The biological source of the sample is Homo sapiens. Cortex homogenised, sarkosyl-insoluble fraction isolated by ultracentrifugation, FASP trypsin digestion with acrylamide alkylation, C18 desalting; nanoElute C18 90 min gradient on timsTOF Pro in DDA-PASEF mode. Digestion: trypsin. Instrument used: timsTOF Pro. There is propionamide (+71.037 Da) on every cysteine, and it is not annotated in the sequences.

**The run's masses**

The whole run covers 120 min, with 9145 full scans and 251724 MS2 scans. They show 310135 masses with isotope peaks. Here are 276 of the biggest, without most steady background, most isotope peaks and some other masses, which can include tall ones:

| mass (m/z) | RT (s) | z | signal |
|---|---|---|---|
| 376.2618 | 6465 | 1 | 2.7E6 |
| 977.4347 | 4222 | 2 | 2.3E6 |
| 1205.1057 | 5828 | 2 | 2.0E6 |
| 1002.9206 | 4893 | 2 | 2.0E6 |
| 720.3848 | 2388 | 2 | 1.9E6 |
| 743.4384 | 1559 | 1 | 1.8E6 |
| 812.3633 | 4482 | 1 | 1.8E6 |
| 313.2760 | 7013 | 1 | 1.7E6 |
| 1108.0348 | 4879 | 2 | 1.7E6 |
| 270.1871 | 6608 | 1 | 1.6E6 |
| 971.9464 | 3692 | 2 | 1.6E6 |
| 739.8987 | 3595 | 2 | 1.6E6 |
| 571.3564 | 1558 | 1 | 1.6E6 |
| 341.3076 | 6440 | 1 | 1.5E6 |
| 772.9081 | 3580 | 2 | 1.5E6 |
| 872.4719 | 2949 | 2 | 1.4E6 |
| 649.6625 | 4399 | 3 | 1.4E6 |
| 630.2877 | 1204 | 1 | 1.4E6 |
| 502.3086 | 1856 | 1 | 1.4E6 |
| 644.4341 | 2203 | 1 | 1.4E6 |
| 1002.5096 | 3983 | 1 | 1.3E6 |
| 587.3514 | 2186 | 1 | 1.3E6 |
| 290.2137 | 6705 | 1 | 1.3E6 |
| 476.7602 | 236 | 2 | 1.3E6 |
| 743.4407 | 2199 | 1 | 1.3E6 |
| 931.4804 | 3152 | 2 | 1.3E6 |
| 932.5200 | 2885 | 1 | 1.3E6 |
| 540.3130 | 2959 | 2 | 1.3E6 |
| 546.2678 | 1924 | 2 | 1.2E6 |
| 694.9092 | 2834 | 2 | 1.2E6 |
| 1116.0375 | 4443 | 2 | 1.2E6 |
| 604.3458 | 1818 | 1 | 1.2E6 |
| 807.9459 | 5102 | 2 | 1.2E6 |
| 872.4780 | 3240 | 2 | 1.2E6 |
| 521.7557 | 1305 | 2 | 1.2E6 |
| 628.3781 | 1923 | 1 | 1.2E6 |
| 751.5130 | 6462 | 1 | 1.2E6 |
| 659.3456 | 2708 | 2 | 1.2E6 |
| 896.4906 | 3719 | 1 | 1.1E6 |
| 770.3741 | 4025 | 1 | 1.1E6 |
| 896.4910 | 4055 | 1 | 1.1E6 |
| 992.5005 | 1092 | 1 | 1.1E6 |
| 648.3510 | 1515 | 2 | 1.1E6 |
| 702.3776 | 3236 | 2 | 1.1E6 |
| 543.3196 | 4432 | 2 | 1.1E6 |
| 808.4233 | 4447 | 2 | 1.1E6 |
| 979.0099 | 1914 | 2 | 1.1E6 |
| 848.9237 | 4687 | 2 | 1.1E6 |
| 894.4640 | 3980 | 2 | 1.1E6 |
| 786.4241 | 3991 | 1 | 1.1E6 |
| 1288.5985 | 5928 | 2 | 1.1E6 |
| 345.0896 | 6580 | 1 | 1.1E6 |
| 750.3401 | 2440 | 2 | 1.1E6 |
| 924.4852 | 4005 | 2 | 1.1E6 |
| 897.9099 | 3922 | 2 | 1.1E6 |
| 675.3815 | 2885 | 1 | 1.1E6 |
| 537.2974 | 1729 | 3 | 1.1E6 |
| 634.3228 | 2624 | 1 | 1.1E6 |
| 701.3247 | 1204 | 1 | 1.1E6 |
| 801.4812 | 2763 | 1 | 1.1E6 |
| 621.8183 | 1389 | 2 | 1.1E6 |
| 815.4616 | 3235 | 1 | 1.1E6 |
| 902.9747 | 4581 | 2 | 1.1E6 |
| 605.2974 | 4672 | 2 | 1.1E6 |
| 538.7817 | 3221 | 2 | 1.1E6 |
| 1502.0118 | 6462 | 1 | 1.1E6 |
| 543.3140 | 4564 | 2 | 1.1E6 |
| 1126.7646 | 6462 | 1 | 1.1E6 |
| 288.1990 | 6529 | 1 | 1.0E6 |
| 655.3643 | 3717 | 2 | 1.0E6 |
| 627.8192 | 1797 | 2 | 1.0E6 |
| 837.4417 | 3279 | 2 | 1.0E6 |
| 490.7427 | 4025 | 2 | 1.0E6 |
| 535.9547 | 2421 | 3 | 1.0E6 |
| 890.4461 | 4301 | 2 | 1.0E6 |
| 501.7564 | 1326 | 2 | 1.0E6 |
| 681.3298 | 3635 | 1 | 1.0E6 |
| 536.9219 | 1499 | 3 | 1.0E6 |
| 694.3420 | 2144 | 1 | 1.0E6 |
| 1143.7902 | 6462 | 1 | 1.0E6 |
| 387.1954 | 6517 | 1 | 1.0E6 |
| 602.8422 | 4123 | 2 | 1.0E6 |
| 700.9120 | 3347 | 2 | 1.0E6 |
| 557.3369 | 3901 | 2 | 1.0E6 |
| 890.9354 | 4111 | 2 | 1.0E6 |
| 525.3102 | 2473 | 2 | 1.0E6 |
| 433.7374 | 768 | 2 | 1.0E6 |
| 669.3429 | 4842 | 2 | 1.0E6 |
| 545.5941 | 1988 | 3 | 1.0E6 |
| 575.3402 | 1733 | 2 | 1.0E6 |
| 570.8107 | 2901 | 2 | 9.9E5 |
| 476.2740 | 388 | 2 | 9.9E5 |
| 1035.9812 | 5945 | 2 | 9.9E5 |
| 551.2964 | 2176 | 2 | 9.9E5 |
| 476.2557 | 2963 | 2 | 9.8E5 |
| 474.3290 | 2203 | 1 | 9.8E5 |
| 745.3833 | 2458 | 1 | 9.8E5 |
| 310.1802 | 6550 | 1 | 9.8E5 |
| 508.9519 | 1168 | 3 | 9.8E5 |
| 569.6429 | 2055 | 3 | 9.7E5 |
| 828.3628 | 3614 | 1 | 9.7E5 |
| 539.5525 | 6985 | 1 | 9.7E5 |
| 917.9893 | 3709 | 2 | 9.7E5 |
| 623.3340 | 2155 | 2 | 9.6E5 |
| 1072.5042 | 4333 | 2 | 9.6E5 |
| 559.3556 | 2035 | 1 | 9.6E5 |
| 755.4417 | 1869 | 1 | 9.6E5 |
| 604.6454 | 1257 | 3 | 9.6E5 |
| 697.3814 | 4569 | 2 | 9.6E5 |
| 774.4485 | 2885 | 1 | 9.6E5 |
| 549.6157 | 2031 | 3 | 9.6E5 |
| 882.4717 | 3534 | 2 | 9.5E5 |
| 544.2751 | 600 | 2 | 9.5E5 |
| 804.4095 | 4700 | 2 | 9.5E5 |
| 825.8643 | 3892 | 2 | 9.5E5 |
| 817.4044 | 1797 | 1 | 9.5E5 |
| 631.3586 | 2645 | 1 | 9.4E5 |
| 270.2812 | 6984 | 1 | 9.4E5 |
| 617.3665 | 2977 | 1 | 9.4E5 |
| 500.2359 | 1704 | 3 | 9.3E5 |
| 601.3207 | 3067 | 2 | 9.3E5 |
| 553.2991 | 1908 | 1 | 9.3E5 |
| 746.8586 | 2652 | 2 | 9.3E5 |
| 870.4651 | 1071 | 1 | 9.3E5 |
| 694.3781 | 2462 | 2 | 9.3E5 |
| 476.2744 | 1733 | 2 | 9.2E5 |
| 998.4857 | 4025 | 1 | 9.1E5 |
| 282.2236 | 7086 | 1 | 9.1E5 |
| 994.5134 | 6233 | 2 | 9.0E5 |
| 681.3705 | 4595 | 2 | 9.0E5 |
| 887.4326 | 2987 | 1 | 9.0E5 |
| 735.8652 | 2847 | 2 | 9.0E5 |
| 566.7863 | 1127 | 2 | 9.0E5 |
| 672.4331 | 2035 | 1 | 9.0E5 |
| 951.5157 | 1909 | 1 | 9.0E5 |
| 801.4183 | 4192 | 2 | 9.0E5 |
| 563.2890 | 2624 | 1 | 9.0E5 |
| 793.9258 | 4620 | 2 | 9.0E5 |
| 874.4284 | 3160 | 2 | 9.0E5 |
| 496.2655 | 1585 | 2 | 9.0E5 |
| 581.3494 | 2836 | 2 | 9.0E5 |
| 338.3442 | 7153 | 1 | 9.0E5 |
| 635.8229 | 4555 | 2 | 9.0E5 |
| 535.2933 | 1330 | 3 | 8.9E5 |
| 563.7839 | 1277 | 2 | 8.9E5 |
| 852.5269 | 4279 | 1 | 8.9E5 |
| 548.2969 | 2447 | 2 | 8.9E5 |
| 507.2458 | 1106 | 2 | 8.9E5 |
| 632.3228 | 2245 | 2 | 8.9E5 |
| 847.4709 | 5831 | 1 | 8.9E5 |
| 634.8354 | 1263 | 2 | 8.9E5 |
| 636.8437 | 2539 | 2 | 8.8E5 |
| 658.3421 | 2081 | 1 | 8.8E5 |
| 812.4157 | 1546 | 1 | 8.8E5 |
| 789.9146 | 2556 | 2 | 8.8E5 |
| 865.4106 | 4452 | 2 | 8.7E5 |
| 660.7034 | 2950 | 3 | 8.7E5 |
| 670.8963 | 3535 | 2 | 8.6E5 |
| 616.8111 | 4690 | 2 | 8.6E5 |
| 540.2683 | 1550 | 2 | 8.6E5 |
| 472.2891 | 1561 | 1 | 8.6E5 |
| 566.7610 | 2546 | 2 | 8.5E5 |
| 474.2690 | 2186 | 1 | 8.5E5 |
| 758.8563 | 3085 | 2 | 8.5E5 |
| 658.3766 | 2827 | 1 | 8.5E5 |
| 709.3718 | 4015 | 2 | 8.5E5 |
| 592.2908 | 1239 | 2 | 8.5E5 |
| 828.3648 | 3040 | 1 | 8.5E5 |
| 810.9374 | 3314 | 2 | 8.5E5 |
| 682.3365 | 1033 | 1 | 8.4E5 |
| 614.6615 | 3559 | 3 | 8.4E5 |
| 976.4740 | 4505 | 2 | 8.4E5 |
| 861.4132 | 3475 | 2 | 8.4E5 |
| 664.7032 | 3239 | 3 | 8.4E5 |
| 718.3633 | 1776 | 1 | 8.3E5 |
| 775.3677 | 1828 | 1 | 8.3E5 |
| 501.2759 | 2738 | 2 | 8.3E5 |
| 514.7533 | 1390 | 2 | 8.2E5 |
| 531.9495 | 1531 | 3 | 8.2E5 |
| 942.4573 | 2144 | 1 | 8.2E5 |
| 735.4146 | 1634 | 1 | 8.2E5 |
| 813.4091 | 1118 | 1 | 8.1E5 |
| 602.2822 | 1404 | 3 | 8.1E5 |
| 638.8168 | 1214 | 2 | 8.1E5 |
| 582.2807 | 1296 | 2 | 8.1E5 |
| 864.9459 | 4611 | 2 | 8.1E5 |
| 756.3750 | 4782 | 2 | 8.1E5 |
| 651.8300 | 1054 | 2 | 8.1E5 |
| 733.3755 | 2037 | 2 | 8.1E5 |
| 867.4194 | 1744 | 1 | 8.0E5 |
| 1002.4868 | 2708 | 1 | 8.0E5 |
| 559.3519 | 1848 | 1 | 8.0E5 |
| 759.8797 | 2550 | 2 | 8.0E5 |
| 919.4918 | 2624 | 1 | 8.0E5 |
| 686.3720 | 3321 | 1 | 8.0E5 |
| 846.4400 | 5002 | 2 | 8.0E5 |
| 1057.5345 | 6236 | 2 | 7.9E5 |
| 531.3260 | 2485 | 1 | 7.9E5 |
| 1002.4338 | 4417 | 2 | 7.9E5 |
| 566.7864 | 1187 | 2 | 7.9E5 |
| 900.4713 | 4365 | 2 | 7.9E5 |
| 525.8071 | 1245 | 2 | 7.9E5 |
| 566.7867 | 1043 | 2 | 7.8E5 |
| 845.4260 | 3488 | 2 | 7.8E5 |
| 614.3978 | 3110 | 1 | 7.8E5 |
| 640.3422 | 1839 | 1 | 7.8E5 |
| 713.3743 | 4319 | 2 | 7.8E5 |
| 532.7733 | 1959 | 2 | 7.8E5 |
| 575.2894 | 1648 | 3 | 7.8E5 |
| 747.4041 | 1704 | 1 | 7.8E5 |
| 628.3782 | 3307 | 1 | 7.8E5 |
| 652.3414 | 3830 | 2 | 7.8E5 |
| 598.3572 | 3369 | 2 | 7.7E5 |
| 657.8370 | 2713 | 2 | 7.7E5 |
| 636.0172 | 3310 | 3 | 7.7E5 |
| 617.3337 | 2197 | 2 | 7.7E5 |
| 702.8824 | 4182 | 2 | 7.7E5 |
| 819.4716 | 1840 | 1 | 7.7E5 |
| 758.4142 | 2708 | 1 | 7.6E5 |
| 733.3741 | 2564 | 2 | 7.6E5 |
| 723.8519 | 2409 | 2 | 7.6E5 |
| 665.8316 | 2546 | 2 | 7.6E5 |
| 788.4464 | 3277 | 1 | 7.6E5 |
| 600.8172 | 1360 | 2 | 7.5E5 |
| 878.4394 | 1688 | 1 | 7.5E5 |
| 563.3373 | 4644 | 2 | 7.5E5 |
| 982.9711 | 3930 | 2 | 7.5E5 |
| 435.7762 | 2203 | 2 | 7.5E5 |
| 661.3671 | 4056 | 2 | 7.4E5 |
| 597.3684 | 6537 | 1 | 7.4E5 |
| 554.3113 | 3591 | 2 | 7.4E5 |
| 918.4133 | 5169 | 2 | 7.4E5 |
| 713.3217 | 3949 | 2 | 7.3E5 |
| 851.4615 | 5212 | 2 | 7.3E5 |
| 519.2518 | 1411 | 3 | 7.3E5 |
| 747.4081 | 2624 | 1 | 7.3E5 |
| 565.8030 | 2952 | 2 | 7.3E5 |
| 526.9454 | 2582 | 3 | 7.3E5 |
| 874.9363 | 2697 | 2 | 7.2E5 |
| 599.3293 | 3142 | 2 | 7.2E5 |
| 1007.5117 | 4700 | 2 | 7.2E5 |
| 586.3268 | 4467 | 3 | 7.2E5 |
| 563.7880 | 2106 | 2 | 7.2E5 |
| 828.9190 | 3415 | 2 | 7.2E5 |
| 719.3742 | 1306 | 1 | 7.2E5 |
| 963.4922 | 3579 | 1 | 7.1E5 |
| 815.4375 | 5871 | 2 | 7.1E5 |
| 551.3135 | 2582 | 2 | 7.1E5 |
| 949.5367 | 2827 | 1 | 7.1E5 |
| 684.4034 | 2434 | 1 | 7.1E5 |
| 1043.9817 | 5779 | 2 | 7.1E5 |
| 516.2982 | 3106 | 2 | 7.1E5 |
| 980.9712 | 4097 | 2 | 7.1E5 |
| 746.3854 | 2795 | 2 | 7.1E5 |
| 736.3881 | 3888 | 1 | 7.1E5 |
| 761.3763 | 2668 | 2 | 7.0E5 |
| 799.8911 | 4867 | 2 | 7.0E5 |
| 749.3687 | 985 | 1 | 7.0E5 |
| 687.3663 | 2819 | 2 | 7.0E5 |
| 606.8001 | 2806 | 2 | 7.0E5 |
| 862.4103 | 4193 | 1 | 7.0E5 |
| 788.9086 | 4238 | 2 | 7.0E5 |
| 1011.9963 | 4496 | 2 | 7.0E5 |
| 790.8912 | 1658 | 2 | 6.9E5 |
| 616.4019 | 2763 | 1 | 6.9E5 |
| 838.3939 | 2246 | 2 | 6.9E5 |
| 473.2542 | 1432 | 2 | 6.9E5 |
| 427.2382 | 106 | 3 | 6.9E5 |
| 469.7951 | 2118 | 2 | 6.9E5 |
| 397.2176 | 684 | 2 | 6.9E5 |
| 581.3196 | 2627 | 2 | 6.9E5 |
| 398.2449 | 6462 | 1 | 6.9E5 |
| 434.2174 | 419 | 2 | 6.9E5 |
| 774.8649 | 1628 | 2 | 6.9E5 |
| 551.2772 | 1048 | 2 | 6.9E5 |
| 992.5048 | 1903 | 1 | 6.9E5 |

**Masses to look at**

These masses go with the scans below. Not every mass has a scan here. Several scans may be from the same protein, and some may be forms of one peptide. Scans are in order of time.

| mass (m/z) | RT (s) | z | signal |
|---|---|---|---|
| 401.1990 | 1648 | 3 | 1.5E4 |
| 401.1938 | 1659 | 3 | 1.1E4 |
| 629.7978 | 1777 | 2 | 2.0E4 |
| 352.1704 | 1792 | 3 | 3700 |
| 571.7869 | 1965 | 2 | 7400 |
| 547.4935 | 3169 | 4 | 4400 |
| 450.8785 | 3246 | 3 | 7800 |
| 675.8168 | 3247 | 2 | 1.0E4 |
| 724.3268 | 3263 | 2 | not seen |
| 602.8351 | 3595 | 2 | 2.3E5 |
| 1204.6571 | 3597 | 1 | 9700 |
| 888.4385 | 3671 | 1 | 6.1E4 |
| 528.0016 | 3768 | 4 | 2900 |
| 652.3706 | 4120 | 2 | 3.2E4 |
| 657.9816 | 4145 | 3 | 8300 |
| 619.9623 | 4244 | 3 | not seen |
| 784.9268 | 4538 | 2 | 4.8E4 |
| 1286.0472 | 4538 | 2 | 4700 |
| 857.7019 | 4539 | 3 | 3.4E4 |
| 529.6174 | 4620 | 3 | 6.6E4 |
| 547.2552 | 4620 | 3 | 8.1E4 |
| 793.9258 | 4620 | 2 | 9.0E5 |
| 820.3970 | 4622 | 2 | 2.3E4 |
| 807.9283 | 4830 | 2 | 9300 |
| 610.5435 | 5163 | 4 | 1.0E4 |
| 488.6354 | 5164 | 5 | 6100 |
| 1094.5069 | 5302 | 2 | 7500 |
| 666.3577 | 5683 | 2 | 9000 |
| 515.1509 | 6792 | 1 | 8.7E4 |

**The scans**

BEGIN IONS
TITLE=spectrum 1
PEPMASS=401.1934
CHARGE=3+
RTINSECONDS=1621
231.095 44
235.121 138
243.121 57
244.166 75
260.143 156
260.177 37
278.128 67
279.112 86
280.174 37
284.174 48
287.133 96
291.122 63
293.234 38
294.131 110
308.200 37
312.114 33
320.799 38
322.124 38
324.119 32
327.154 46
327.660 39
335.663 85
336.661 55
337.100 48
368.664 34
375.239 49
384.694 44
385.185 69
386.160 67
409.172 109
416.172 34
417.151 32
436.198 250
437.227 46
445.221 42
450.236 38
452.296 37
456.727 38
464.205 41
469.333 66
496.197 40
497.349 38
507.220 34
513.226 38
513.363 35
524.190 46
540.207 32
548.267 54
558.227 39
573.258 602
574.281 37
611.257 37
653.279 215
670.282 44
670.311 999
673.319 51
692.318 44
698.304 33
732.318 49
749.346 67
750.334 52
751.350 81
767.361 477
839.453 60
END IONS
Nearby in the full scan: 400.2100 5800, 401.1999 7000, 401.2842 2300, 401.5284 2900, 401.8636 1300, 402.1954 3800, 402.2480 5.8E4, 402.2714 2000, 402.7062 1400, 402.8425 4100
Marked peaks: 436.198 (y3), 573.258 (y4), 287.133 (y4²⁺), 670.311 (y5), 335.663 (y5²⁺), 767.361 (y6), 322.124 (b2), 278.128 (y4-H2O²⁺), 653.279 (y5-NH3), 750.334 (y6-NH3), 294.131 (a2), 235.121 (int PH), 308.200 (int LPP), 312.114 (int HC), 496.197 (int PHCS)
Assignment: FCLPPHCSR (99%)

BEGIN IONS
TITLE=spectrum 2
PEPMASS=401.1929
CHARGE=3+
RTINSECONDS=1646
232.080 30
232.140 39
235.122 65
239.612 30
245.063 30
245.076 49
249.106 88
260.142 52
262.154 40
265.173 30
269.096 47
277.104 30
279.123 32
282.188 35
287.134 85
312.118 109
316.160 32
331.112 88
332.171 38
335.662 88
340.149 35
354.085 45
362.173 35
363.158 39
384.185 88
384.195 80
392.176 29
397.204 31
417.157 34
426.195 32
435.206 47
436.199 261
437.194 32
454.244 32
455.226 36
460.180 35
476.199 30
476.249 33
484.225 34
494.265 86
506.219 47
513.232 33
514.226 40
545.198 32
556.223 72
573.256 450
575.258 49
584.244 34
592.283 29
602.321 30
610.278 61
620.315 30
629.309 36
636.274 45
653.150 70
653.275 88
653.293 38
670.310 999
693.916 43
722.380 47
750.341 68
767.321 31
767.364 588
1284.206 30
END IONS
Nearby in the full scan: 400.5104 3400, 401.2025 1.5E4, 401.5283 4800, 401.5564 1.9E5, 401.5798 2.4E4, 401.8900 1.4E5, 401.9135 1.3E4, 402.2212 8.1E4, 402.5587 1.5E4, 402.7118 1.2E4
Same precursor as scan 1 and at about the same time. Shared peaks include scan 1's y3, y4, y4²⁺, y5, y5²⁺ and y6.
Marked peaks: 262.154 (y2), 436.199 (y3), 573.256 (y4), 287.134 (y4²⁺), 670.310 (y5), 335.662 (y5²⁺), 767.364 (y6), 384.185 (y6²⁺), 435.206 (b3), 629.309 (b5), 514.226 (b8²⁺), 556.223 (y4-NH3), 653.275 (y5-NH3), 750.341 (y6-NH3), 235.122 (int PH), 332.171 (int PPH), 506.219 (int PPHC)
Assignment: FCLPPHCSR (99%)

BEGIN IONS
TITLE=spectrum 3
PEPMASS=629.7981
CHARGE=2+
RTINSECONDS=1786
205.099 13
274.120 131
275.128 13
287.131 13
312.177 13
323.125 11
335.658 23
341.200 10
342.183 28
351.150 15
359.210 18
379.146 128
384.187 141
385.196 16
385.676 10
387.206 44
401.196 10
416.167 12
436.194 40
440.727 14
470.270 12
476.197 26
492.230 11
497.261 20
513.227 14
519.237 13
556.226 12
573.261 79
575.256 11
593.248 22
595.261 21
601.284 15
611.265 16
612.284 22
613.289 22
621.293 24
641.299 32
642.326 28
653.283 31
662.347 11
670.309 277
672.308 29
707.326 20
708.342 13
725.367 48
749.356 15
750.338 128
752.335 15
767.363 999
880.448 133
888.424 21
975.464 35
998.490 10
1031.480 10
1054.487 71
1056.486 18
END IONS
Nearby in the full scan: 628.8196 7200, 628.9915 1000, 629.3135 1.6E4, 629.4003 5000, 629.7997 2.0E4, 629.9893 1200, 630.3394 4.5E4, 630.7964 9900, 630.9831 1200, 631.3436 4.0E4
Relative to scan 1, the neutral mass is about 57.02 Da heavier. The peaks in common include scan 1's y3, y4, y5, y5²⁺ and y6. Shifted by that mass: that scan's b2 to 379.146 (b3 here).
Marked peaks: 436.194 (y3), 573.261 (y4), 670.309 (y5), 335.658 (y5²⁺), 767.363 (y6), 384.187 (y6²⁺), 880.448 (y7), 440.727 (y7²⁺), 1054.487 (y8), 601.284 (y9²⁺), 205.099 (b2), 379.146 (b3), 492.230 (b4), 556.226 (y4-NH3), 653.283 (y5-NH3), 749.356 (y6-H2O), 750.338 (y6-NH3), 519.237 (y8-NH3²⁺), 351.150 (a3), 621.293 (p-NH3²⁺), 593.248 (int PPHCS)
Assignment: GFCLPPHCSR (99%)

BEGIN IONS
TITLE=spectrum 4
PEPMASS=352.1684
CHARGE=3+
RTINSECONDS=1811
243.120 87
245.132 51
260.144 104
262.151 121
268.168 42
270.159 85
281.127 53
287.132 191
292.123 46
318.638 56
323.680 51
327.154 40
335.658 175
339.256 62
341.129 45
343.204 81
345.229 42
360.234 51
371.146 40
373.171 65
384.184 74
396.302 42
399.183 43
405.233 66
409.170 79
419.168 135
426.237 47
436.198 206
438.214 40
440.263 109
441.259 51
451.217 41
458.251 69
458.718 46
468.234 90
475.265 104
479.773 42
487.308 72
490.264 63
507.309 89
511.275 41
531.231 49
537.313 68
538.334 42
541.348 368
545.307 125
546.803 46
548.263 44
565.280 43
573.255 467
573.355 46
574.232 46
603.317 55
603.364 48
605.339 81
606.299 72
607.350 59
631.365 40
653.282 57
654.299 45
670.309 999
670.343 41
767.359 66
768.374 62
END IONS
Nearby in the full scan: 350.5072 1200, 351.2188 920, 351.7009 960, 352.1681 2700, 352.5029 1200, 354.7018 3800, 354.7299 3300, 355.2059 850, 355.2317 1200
Relative to scan 2, the neutral mass is about 147.07 Da lighter. The peaks in common include scan 2's y2, y3, y4, y4²⁺, y5, y5²⁺, y6 and y6²⁺.
Marked peaks: 262.151 (y2), 436.198 (y3), 573.255 (y4), 287.132 (y4²⁺), 670.309 (y5), 335.658 (y5²⁺), 767.359 (y6), 384.184 (y6²⁺), 419.168 (y3-NH3), 653.282 (y5-NH3), 260.144 (a2)
Assignment: CLPPHCSR (99%)

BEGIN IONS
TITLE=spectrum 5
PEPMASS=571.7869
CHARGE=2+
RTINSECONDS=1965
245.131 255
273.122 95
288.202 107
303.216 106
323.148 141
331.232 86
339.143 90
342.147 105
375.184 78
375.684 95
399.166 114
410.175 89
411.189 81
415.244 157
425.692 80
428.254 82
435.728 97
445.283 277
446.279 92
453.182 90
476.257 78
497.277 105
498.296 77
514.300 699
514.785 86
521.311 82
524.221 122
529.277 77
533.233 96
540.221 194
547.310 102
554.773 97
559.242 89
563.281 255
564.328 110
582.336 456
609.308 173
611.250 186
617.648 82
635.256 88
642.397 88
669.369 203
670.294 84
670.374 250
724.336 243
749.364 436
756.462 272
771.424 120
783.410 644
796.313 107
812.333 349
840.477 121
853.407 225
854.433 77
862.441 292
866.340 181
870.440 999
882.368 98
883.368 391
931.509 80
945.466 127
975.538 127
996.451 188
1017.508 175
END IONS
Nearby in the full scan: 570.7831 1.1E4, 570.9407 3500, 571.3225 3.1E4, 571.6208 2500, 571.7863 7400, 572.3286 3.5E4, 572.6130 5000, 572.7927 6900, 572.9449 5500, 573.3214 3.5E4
Marked peaks: 331.232 (y3), 582.336 (y5), 669.369 (y6), 783.410 (y7), 870.440 (y8), 435.728 (y8²⁺), 1017.508 (y9), 273.122 (b2), 812.333 (b7), 883.368 (b8), 996.451 (b9), 428.254 (y4-NH3), 853.407 (y8-NH3), 342.147 (b3-H2O), 866.340 (b8-NH3), 245.131 (a2), 323.148 (int HNA), 339.143 (int NSH), 410.175 (int SHNA), 453.182 (int NSHN)
Assignment: (+27.99)-PFSNSHNALK (80%)

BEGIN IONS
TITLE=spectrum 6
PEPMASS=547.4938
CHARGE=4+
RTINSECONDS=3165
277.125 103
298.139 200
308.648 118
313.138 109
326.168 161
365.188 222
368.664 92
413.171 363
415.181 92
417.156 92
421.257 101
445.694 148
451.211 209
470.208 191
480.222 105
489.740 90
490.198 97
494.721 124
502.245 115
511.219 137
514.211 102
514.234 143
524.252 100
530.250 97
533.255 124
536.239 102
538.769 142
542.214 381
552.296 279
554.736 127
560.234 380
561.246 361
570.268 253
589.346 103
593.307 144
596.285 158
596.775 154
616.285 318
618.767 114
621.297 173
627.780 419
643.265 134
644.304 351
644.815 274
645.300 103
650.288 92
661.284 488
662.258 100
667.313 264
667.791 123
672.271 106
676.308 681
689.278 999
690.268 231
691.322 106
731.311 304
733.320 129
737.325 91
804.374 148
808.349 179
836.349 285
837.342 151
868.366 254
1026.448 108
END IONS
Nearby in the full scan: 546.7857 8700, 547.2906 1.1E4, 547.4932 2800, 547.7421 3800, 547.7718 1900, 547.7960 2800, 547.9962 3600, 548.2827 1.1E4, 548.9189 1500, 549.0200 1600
Marked peaks: 365.188 (y3), 502.245 (y4), 616.285 (y5), 308.648 (y5²⁺), 731.311 (y6), 868.366 (y7), 470.208 (y8²⁺), 1026.448 (y9), 570.268 (y10²⁺), 627.780 (y11²⁺), 676.308 (y12²⁺), 451.211 (y12³⁺), 560.234 (b5), 689.278 (b6), 836.349 (b7), 804.374 (y7-CH4SO), 618.767 (y11-H2O²⁺), 644.304 (y12-CH4SO²⁺), 667.313 (y12-H2O²⁺), 667.791 (y12-NH3²⁺), 661.284 (a6), 808.349 (a7), 298.139 (int PAE), 542.214 (int PAEDE), 621.297 (int PDLSAH)
Assignment: FPAEDEFPDLSAHN(+0.98)NHM(+15.99)AK (95%)

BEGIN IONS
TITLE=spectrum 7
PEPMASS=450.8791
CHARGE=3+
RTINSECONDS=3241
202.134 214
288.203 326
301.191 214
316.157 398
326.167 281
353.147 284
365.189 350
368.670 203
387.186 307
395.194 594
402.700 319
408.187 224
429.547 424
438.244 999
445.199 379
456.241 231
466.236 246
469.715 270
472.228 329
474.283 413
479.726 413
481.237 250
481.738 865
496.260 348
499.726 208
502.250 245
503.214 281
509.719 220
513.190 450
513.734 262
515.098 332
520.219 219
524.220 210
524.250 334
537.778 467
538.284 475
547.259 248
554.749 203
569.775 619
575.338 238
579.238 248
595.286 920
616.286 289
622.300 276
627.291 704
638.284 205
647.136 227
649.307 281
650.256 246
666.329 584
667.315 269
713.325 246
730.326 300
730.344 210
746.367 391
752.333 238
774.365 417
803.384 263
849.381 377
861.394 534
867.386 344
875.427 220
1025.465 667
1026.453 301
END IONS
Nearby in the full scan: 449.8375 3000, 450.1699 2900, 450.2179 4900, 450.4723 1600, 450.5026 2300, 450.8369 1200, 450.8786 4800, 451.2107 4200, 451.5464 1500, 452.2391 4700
Relative to scan 6, this peptide measures about 836.33 Da lighter. Recurring here: that scan's y3, y4 and y5.
Marked peaks: 365.189 (y3), 502.250 (y4), 616.286 (y5), 730.326 (y6), 867.386 (y7), 469.715 (y8²⁺), 1025.465 (y9), 569.775 (y10²⁺), 627.291 (y11²⁺), 326.167 (b3), 849.381 (b8), 438.244 (y4-CH4SO), 666.329 (y6-CH4SO), 803.384 (y7-CH4SO), 537.778 (y10-CH4SO²⁺), 595.286 (y11-CH4SO²⁺), 395.194 (b4-H2O), 466.236 (b5-H2O), 429.547 (p-CH4SO³⁺), 445.199 (p-NH3³⁺), 387.186 (int DLSA), 513.190 (int NNHM(+15.99)), 538.284 (y10-CH4SO²⁺ 13C)
Assignment: PDLSAHNNHM(+15.99)AK (99%)

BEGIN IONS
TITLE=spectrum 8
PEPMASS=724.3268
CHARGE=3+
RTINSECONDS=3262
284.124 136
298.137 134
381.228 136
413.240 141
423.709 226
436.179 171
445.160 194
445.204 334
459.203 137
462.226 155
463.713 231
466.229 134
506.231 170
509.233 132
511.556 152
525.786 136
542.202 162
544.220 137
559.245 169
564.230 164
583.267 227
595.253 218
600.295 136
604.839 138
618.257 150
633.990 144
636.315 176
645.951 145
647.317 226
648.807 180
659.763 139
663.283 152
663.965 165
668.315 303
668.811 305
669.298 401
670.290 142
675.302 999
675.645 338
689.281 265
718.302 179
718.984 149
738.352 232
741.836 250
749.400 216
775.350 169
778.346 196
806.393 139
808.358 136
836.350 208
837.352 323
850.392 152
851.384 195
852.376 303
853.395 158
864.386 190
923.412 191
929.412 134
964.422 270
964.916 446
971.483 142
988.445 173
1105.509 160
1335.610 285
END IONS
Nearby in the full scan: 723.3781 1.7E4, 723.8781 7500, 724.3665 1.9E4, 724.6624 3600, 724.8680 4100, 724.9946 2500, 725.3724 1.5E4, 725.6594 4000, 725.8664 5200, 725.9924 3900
Compared with scan 6, this peptide measures about 15.99 Da lighter. Recurring here: that scan's b6 and b7. Shifted by that mass, divided by the ion's charge: scan 6's y5 to 600.295, y7 to 852.376, y12²⁺ to 668.315.
Marked peaks: 600.295 (y5), 852.376 (y7), 923.412 (y8), 1335.610 (y12), 668.315 (y12²⁺), 741.836 (y13²⁺), 675.302 (y18³⁺), 445.204 (b4), 689.281 (b6), 836.350 (b7), 583.267 (y5-NH3), 1105.509 (y10-H2O), 445.160 (int AEDE), 668.811 (y12²⁺ 13C)
Assignment: FPAEDEFPDLSAHN(+0.98)NHMAK (55%) / FPAEDEFPDLSAHNN(+0.98)HMAK (5%)
The peaks do not settle the modification site.

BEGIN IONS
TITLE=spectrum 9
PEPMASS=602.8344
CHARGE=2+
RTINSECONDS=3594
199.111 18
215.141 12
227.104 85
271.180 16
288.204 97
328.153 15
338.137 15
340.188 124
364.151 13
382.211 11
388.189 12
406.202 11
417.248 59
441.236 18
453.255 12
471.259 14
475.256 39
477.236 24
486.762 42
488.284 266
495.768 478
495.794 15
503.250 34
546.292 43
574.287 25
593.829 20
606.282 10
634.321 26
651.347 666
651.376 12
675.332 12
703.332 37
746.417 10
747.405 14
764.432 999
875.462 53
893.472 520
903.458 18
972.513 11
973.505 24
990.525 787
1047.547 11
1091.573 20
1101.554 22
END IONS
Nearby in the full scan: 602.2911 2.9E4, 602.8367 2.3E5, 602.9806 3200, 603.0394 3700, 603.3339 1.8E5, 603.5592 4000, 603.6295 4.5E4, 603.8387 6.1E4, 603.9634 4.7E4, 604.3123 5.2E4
Marked peaks: 288.204 (y2), 417.248 (y3), 488.284 (y4), 651.347 (y5), 764.432 (y6), 893.472 (y7), 990.525 (y8), 495.768 (y8²⁺), 1091.573 (y9), 546.292 (y9²⁺), 215.141 (b2), 441.236 (b4), 271.180 (y2-NH3), 471.259 (y4-NH3), 634.321 (y5-NH3), 746.417 (y6-H2O), 747.405 (y6-NH3), 875.462 (y7-H2O), 972.513 (y8-H2O), 973.505 (y8-NH3), 486.762 (y8-H2O²⁺), 593.829 (p-H2O²⁺), 227.104 (int PE), 328.153 (int TPE), 340.188 (int PEL), 364.151 (int YAE), 477.236 (int ELYA), 503.250 (int PELY), 574.287 (int PELYA), 703.332 (int PELYAE)
Assignment: LTPELYAELR (99%)

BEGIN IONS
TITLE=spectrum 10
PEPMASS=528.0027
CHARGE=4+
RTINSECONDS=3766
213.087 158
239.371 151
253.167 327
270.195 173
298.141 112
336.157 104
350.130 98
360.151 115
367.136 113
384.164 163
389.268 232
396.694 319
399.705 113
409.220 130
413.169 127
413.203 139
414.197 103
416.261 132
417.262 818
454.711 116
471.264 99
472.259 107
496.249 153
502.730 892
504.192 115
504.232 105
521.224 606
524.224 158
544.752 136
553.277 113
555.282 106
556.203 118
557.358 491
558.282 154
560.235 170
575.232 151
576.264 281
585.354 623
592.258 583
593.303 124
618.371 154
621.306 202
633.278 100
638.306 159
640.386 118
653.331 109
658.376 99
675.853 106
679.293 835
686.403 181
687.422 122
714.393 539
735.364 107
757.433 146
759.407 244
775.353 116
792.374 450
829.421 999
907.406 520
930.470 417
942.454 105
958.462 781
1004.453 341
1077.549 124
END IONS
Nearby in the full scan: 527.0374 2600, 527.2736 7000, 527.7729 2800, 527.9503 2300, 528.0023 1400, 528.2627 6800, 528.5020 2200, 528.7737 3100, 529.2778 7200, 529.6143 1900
Marked peaks: 384.164 (y3), 521.224 (y4), 592.258 (y5), 679.293 (y6), 792.374 (y7), 396.694 (y7²⁺), 907.406 (y8), 1004.453 (y9), 502.730 (y9²⁺), 576.264 (y10²⁺), 270.195 (b2), 417.262 (b3), 585.354 (b5), 714.393 (b6), 829.421 (b7), 958.462 (b8), 553.277 (b9²⁺), 367.136 (y3-NH3), 504.192 (y4-NH3), 575.232 (y5-NH3), 775.353 (y7-NH3), 253.167 (b2-NH3), 544.752 (b9-NH3²⁺), 389.268 (a3), 557.358 (a5), 686.403 (a6), 930.470 (a8), 213.087 (int PD), 298.141 (int PAE), 409.220 (int LSAH), 413.169 (int PAED), 413.203 (int PDLS)
Assignment: LRFPAEDEFPDLSAHNNH (99%)

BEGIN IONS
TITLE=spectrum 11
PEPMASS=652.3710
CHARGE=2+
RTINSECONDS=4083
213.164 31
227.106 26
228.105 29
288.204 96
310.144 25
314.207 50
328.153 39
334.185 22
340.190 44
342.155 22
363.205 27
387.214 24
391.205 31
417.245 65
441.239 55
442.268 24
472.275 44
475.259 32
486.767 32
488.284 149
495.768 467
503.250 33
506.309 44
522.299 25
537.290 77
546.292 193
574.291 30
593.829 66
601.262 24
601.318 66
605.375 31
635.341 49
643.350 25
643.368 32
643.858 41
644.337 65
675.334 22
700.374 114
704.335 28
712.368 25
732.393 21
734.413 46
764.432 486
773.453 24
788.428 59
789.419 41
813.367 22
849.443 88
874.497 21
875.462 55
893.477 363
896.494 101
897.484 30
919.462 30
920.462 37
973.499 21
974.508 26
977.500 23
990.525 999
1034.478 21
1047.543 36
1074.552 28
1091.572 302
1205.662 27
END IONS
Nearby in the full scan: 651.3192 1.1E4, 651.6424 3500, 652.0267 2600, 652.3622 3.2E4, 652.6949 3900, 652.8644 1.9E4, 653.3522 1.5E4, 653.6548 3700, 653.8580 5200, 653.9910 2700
Compared with scan 9, this peptide measures about 99.07 Da heavier. Recurring here: scan 9's y3, y4, y6, y7, y8, y8²⁺, y9 and y9²⁺. Moved by the same mass: scan 9's b2 to 314.207 (b3 here).
Marked peaks: 288.204 (y2), 417.245 (y3), 488.284 (y4), 764.432 (y6), 893.477 (y7), 990.525 (y8), 495.768 (y8²⁺), 1091.572 (y9), 546.292 (y9²⁺), 213.164 (b2), 314.207 (b3), 875.462 (y7-H2O), 973.499 (y8-NH3), 486.767 (y8-H2O²⁺), 1074.552 (y9-NH3), 537.290 (y9-H2O²⁺), 593.829 (y10-H2O²⁺), 522.299 (b5-H2O), 643.368 (p-H2O²⁺), 643.858 (p-NH3²⁺), 328.153 (int TPE), 340.190 (int PEL), 503.250 (int PELY), 574.291 (int PELYA), 974.508 (y8-NH3 13C)
Assignment: VLTPELYAELR (99%)

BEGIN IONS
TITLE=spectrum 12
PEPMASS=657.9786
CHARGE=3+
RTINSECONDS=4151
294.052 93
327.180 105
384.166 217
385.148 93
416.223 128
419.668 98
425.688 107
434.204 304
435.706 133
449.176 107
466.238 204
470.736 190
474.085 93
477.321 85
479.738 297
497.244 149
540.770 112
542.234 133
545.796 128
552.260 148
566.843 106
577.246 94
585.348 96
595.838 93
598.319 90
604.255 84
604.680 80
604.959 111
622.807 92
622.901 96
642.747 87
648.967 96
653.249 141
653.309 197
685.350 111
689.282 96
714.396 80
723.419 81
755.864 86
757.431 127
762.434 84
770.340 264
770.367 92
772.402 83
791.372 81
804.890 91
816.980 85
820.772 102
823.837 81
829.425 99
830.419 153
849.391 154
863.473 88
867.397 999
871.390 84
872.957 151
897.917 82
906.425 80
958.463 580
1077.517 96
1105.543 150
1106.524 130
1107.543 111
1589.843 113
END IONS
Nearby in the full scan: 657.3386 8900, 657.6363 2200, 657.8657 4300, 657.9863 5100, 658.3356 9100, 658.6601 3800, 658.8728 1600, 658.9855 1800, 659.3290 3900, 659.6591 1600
Relative to scan 10, this peptide measures about 137.07 Da lighter. Recurring here: scan 10's b5, b6, b7 and b8. Shifted by that mass, divided by the ion's charge: scan 10's y4 to 384.166 (y3 here), y6 to 542.234 (y5 here), y8 to 770.340 (y7 here), y9 to 867.397 (y8 here), y9²⁺ to 434.204 (y8²⁺ here).
Marked peaks: 384.166 (y3), 542.234 (y5), 770.340 (y7), 867.397 (y8), 434.204 (y8²⁺), 585.348 (b5), 714.396 (b6), 829.425 (b7), 958.463 (b8), 479.738 (b8²⁺), 1105.543 (b9), 849.391 (y8-H2O), 425.688 (y8-NH3²⁺), 470.736 (b8-H2O²⁺), 689.282 (int PAEDEF)
Assignment: LRFPAEDEFPDLSAHNN (99%)

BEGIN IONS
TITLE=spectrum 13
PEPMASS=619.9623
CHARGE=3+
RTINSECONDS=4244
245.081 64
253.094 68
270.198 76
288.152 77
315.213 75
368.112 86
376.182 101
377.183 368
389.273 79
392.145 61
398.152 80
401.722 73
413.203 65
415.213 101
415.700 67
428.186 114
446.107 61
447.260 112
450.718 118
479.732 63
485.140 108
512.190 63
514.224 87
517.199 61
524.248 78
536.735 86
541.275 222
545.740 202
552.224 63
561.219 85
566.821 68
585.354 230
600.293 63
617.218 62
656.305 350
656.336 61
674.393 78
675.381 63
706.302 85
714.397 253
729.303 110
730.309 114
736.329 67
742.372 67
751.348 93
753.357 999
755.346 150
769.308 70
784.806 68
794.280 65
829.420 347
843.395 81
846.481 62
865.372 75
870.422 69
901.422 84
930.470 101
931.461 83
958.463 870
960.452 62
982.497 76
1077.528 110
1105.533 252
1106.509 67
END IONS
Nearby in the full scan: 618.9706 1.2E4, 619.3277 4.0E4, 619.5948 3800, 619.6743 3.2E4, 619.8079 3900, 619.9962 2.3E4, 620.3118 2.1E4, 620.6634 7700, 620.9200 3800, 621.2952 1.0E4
Relative to scan 12, the neutral mass is about 114.05 Da lighter. Shared peaks include that scan's b5, b6, b7, b8, b8²⁺ and b9. Moved by the same mass, divided by the ion's charge: that scan's y5 to 428.186 (y4 here), y7 to 656.305 (y6 here), y8 to 753.357 (y7 here), y8²⁺ to 377.183 (y7²⁺ here).
Marked peaks: 428.186 (y4), 541.275 (y5), 656.305 (y6), 753.357 (y7), 377.183 (y7²⁺), 450.718 (y8²⁺), 585.354 (b5), 714.397 (b6), 829.420 (b7), 415.213 (b7²⁺), 958.463 (b8), 479.732 (b8²⁺), 1105.533 (b9), 253.094 (y2-NH3), 524.248 (y5-NH3), 736.329 (y7-NH3), 389.273 (a3), 930.470 (a8), 392.145 (int DEF), 413.203 (int PDLS)
Assignment: LRFPAEDEFPDLSAHN (99%)

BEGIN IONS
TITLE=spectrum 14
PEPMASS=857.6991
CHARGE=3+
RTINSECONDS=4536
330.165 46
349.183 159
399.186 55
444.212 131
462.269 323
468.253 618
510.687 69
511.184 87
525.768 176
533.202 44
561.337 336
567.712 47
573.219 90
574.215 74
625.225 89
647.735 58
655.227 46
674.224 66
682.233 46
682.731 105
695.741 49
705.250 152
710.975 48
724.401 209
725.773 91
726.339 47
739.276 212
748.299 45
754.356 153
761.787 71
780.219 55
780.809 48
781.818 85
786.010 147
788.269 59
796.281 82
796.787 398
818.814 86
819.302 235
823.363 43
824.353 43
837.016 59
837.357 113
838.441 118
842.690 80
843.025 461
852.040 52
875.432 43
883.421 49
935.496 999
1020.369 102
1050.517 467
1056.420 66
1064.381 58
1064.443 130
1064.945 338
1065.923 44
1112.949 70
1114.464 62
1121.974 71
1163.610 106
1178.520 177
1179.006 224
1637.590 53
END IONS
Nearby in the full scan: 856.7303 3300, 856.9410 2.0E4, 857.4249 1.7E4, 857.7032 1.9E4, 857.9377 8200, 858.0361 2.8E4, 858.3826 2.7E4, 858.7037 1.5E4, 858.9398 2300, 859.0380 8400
Marked peaks: 349.183 (y3), 462.269 (y4), 561.337 (y5), 724.401 (y6), 838.441 (y7), 935.496 (y8), 468.253 (y8²⁺), 1050.517 (y9), 525.768 (y9²⁺), 1163.610 (y10), 780.809 (y14²⁺), 1064.443 (y19²⁺), 330.165 (b3), 444.212 (b4), 883.421 (b8), 1112.949 (y20-NH3²⁺)
Assignment: TDLNPDNLQGGDDLDPNYVLSSR with an iron(III) ion in place of three protons (+52.911 Da); the site is not settled (90%)

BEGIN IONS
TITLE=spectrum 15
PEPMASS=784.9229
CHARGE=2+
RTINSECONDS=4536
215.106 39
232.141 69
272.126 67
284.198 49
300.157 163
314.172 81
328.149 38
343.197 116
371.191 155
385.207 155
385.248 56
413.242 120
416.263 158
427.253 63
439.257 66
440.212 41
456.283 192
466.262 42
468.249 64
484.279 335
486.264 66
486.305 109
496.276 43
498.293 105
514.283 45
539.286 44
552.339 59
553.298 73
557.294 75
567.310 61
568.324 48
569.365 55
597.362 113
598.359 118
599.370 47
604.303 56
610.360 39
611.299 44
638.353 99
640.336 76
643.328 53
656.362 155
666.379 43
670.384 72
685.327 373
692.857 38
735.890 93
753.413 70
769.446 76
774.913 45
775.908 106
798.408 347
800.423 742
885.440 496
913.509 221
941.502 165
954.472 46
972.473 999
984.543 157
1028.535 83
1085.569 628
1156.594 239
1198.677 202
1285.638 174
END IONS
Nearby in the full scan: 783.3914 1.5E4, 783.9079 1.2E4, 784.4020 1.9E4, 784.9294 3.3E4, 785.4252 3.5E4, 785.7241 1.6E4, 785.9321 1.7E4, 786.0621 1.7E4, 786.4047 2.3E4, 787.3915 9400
Marked peaks: 232.141 (y2), 416.263 (y4), 685.327 (y7), 798.408 (y8), 885.440 (y9), 972.473 (y10), 1085.569 (y11), 1156.594 (y12), 1285.638 (y13), 643.328 (y13²⁺), 692.857 (y14²⁺), 284.198 (b3), 413.242 (b4), 484.279 (b5), 597.362 (b6), 954.472 (y10-H2O), 466.262 (b5-H2O), 666.379 (b7-H2O), 753.413 (b8-H2O), 385.248 (a4), 456.283 (a5), 569.365 (a6), 775.908 (p-H2O²⁺), 300.157 (int AVE), 314.172 (int EAL), 371.191 (int AVEA)
Assignment: LAVEALSSLD(-18.01)GDLAGR (45%) / LAVEALSSLDGD(-18.01)LAGR (45%)
The peaks do not settle the modification site.

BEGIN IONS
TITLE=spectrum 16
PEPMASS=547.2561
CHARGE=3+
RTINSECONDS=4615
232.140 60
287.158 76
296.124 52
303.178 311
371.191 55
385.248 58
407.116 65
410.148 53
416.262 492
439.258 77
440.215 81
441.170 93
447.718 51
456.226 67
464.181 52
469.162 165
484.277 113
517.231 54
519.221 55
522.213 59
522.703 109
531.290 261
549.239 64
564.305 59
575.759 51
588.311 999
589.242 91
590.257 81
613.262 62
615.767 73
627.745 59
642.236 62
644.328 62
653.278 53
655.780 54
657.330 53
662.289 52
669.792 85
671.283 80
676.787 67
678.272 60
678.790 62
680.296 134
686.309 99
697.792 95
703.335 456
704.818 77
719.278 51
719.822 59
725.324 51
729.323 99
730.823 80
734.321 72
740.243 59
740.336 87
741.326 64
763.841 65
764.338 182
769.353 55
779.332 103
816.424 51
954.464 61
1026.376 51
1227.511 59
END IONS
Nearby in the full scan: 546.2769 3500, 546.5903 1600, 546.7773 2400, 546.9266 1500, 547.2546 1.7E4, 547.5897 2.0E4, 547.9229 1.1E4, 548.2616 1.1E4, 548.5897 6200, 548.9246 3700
Marked peaks: no assignments
Assignment: none found

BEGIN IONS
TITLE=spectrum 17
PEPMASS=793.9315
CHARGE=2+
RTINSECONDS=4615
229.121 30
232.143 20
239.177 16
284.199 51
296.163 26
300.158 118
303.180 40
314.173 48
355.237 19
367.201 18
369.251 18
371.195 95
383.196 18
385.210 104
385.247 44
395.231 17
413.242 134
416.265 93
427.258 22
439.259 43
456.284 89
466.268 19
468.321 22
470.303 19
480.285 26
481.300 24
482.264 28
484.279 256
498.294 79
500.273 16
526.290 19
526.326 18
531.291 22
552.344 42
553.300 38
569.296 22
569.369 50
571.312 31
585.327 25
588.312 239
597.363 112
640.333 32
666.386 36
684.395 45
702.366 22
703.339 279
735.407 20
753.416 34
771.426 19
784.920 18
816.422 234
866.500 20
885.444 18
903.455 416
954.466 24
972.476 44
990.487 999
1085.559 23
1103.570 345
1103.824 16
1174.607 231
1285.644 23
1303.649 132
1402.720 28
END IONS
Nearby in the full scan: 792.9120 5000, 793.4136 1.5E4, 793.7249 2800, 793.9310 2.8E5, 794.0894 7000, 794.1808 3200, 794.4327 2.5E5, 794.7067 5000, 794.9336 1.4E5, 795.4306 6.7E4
Marked peaks: 232.143 (y2), 303.180 (y3), 416.265 (y4), 531.291 (y5), 588.312 (y6), 703.339 (y7), 816.422 (y8), 903.455 (y9), 990.487 (y10), 1103.570 (y11), 1174.607 (y12), 1303.649 (y13), 1402.720 (y14), 284.199 (b3), 413.242 (b4), 484.279 (b5), 597.363 (b6), 684.395 (b7), 771.426 (b8), 885.444 (y9-H2O), 972.476 (y10-H2O), 1085.559 (y11-H2O), 1285.644 (y13-H2O), 395.231 (b4-H2O), 466.268 (b5-H2O), 666.386 (b7-H2O), 753.416 (b8-H2O), 866.500 (b9-H2O), 385.247 (a4), 456.284 (a5), 569.369 (a6), 784.920 (p-H2O²⁺), 229.121 (int VE), 296.163 (int EAL-H2O), 300.158 (int AVE), 314.173 (int EAL), 371.195 (int AVEA)
Assignment: LAVEALSSLDGDLAGR (99%)

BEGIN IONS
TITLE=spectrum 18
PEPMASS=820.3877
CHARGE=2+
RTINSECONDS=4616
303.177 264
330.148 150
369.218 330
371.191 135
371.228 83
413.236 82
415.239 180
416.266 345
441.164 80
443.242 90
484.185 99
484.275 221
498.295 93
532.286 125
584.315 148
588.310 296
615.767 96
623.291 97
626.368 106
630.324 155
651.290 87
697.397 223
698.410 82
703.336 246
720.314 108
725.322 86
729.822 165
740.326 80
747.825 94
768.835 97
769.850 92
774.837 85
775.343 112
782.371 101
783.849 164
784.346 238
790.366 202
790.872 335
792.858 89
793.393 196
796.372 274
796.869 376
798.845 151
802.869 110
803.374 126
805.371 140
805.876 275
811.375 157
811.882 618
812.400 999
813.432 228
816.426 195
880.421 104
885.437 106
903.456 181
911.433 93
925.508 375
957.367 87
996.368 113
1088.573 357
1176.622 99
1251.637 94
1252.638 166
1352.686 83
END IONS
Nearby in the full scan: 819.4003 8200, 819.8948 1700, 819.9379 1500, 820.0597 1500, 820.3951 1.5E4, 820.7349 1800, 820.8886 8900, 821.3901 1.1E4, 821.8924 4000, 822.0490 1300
Marked peaks: no assignments
Assignment: none found

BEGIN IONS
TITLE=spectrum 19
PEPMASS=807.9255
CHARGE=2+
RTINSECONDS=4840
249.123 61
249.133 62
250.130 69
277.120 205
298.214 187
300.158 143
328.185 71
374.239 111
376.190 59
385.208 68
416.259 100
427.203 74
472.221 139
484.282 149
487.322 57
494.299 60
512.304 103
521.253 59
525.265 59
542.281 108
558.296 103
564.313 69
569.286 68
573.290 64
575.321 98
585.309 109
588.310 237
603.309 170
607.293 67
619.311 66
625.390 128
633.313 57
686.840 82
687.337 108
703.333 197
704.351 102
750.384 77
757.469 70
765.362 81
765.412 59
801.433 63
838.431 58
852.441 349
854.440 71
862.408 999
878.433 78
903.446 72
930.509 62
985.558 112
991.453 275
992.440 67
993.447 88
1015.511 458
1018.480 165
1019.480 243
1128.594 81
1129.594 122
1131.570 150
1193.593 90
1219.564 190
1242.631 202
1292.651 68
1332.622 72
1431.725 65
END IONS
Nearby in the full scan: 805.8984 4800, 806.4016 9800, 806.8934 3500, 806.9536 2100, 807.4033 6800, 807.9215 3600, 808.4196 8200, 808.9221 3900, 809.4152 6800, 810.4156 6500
Marked peaks: 416.259 (y4), 588.310 (y6), 703.333 (y7), 903.446 (y9), 1018.480 (y10), 1131.570 (y11), 484.282 (b5)
Assignment: LAVEALS(+27.99)SLDGDLAGR (35%)

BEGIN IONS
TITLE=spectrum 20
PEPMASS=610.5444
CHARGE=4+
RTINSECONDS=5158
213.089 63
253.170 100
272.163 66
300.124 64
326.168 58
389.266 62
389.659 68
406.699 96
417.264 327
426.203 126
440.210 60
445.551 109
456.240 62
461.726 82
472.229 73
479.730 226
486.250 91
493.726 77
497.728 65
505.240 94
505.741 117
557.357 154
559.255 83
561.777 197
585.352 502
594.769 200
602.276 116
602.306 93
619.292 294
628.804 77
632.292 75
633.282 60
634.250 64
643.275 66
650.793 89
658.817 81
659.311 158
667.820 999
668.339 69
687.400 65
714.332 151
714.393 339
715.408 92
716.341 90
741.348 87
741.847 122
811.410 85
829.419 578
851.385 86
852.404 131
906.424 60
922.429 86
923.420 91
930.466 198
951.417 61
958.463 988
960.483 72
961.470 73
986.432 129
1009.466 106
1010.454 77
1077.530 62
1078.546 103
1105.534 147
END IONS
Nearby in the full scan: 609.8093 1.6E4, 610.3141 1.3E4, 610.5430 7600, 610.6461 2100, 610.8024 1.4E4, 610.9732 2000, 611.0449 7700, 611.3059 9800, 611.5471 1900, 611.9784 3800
Relative to scan 10, the neutral mass is about 330.17 Da heavier. The peaks in common include that scan's b3, b5, b6, b7 and b8. Shifted by that mass, divided by the ion's charge: that scan's y3 to 714.332 (y6 here), y4 to 851.385 (y7 here), y5 to 922.429 (y8 here), y6 to 1009.466 (y9 here), y7²⁺ to 561.777 (y10²⁺ here).
Marked peaks: 486.250 (y4), 714.332 (y6), 851.385 (y7), 426.203 (y7²⁺), 922.429 (y8), 461.726 (y8²⁺), 1009.466 (y9), 505.240 (y9²⁺), 561.777 (y10²⁺), 619.292 (y11²⁺), 667.820 (y12²⁺), 445.551 (y12³⁺), 741.348 (y13²⁺), 417.264 (b3), 585.352 (b5), 714.393 (b6), 829.419 (b7), 958.463 (b8), 479.730 (b8²⁺), 1105.534 (b9), 659.311 (b11²⁺), 658.817 (y12-H2O²⁺), 253.170 (b2-NH3), 811.410 (b7-H2O), 406.699 (b7-NH3²⁺), 650.793 (b11-NH3²⁺), 389.266 (a3), 557.357 (a5), 930.466 (a8), 213.089 (int PD), 272.163 (int LSA), 505.741 (y9²⁺ 13C), 741.847 (y13²⁺ 13C)
Assignment: LRFPAEDEFPDLSAHNNHMAK (99%)

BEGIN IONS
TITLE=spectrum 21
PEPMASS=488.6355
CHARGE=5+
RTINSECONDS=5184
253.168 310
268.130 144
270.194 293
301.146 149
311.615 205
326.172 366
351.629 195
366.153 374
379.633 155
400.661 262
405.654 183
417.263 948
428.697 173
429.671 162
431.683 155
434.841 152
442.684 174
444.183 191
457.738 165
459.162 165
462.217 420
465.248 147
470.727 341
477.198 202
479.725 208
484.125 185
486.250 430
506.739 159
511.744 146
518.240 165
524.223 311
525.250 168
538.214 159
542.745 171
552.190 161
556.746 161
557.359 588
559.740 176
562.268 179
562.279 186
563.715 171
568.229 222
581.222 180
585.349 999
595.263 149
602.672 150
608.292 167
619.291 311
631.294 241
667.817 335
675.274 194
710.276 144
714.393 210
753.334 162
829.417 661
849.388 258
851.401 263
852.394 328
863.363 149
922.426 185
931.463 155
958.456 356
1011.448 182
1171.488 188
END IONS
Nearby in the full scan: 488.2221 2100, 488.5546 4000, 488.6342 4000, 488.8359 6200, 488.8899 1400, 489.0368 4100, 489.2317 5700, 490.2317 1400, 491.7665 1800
The same neutral mass as scan 20, at another charge and at about the same time. Recurring here: scan 20's b7, b8, b8²⁺, y4, y7, y8, y11²⁺ and y12²⁺.
Marked peaks: 486.250 (y4), 851.401 (y7), 922.426 (y8), 619.291 (y11²⁺), 667.817 (y12²⁺), 270.194 (b2), 417.263 (b3), 585.349 (b5), 714.393 (b6), 829.417 (b7), 958.456 (b8), 479.725 (b8²⁺), 253.168 (b2-NH3), 470.727 (b8-H2O²⁺), 557.359 (a5), 326.172 (int PDL), 366.153 (int HNN)
Assignment: LRFPAEDEFPDLSAHNNHMAK (99%)

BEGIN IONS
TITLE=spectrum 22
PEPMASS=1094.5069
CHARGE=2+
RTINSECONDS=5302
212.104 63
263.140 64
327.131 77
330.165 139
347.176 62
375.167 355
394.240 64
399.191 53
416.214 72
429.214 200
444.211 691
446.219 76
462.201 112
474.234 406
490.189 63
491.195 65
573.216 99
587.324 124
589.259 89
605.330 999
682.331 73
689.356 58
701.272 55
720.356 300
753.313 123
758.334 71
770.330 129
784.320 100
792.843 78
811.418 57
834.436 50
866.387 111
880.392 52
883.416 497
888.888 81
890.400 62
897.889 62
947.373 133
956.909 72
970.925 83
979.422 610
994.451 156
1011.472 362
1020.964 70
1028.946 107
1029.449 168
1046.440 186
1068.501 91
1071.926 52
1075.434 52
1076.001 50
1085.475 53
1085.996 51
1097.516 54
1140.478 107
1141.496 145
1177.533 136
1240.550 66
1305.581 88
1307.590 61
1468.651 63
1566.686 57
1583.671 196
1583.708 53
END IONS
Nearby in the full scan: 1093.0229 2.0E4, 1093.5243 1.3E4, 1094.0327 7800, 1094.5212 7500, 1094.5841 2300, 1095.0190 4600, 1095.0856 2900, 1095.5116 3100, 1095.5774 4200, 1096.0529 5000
Relative to scan 14, the neutral mass is about 383.08 Da lighter. The peaks in common include that scan's b3, b4 and b8.
Marked peaks: 394.240 (y3), 605.330 (y5), 720.356 (y6), 1177.533 (y11), 1305.581 (y12), 330.165 (b3), 444.211 (b4), 770.330 (b7), 883.416 (b8), 1011.472 (b9), 1068.501 (b10), 1240.550 (b12), 1468.651 (b14), 1583.671 (b15), 753.313 (b7-NH3), 866.387 (b8-NH3), 994.451 (b9-NH3), 416.214 (a4), 1085.996 (p-NH3²⁺), 212.104 (int NP), 263.140 (int YV), 327.131 (int NPD), 375.167 (int PNY), 474.234 (int PNYV), 490.189 (int DPNY)
Assignment: TDLNPDNLQGGDDLDPNYVL (99%)

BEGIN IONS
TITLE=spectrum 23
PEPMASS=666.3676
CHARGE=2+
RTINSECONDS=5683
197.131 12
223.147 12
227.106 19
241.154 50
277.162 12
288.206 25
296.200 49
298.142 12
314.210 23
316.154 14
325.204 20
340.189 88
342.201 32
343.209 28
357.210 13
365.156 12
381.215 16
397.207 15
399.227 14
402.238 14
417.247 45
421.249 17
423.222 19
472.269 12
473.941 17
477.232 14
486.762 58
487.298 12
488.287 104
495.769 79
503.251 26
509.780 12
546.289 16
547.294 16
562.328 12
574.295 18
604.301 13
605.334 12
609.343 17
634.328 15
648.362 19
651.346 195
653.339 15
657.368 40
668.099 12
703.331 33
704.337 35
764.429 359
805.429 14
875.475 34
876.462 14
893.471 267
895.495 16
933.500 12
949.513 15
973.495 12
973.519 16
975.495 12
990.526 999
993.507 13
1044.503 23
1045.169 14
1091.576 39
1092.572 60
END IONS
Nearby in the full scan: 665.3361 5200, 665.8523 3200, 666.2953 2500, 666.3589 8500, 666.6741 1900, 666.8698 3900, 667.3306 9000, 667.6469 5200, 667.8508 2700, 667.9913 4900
Relative to scan 11, the neutral mass is about 27.99 Da heavier. The peaks in common include that scan's y3, y4, y6, y7, y8, y8²⁺, y9 and y9²⁺. Moved by the same mass: scan 11's b2 to 241.154, b3 to 342.201.
Marked peaks: 288.206 (y2), 417.247 (y3), 488.287 (y4), 651.346 (y5), 764.429 (y6), 893.471 (y7), 990.526 (y8), 495.769 (y8²⁺), 1091.576 (y9), 546.289 (y9²⁺), 241.154 (b2), 342.201 (b3), 399.227 (y3-H2O), 634.328 (y5-NH3), 875.475 (y7-H2O), 876.462 (y7-NH3), 973.495 (y8-NH3), 486.762 (y8-H2O²⁺), 223.147 (b2-H2O), 421.249 (b4-H2O), 314.210 (a3), 657.368 (p-H2O²⁺), 340.189 (int PEL), 477.232 (int ELYA), 503.251 (int PELY), 703.331 (int PELYAE)
Assignment: (+27.99)-VLTPELYAELR (90%)

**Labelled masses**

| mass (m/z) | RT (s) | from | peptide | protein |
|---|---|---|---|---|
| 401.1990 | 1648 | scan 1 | FCLPPHCSR | CKB |
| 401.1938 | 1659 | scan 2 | FCLPPHCSR | CKB |
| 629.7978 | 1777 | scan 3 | GFCLPPHCSR | CKB |
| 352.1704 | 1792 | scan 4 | CLPPHCSR | CKB |
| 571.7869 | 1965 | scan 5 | (+27.99)-PFSNSHNALK (uncertain) | CKB, if the peptide is right |
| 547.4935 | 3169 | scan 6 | FPAEDEFPDLSAHN(+0.98)NHM(+15.99)AK | CKB |
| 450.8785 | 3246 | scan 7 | PDLSAHNNHM(+15.99)AK | CKB |
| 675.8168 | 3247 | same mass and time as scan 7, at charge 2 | PDLSAHNNHM(+15.99)AK | CKB |
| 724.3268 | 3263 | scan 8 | FPAEDEFPDLSAHN(+0.98)NHMAK (uncertain) | CKB, if the peptide is right |
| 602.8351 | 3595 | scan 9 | LTPELYAELR | CKB |
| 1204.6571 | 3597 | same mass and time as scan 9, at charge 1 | LTPELYAELR | CKB |
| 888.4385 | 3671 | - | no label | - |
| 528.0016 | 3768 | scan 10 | LRFPAEDEFPDLSAHNNH | CKB |
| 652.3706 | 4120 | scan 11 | VLTPELYAELR | CKB |
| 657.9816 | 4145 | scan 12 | LRFPAEDEFPDLSAHNN | CKB |
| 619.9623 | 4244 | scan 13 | LRFPAEDEFPDLSAHN | CKB |
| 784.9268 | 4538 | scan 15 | LAVEALSSLD(-18.01)GDLAGR (site uncertain) | CKB |
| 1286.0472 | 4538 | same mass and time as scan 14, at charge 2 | TDLNPDNLQGGDDLDPNYVLSSR with an iron(III) ion in place of three protons (+52.911 Da); the site is not settled | CKB |
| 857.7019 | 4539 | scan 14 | TDLNPDNLQGGDDLDPNYVLSSR and an iron(III) ion in place of three protons (+52.911 Da), position not fixed by the fragments | CKB |
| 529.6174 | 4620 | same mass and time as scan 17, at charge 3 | LAVEALSSLDGDLAGR | CKB |
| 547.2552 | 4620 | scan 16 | no label | - |
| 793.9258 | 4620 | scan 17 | LAVEALSSLDGDLAGR | CKB |
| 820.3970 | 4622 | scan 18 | no label | - |
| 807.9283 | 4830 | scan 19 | LAVEALS(+27.99)SLDGDLAGR (only a guess) | CKB, if the peptide is right |
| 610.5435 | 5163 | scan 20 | LRFPAEDEFPDLSAHNNHMAK | CKB |
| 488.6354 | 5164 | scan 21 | LRFPAEDEFPDLSAHNNHMAK | CKB |
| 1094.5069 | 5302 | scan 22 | TDLNPDNLQGGDDLDPNYVL | CKB |
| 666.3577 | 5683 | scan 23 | (+27.99)-VLTPELYAELR | CKB |
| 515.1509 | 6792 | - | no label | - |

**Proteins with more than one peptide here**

- Scans 1, 2, 3, 4, 6, 7, 9, 10, 11, 12, 13, 14, 15, 17, 20, 21, 22 and 23: 14 peptides of Creatine kinase B-type (CKB, P12277). These scans cover residues 12-43, 108-130, 139-148 and 157-172 of its 381 residues. Scans 5, 8 and 19 may belong here too.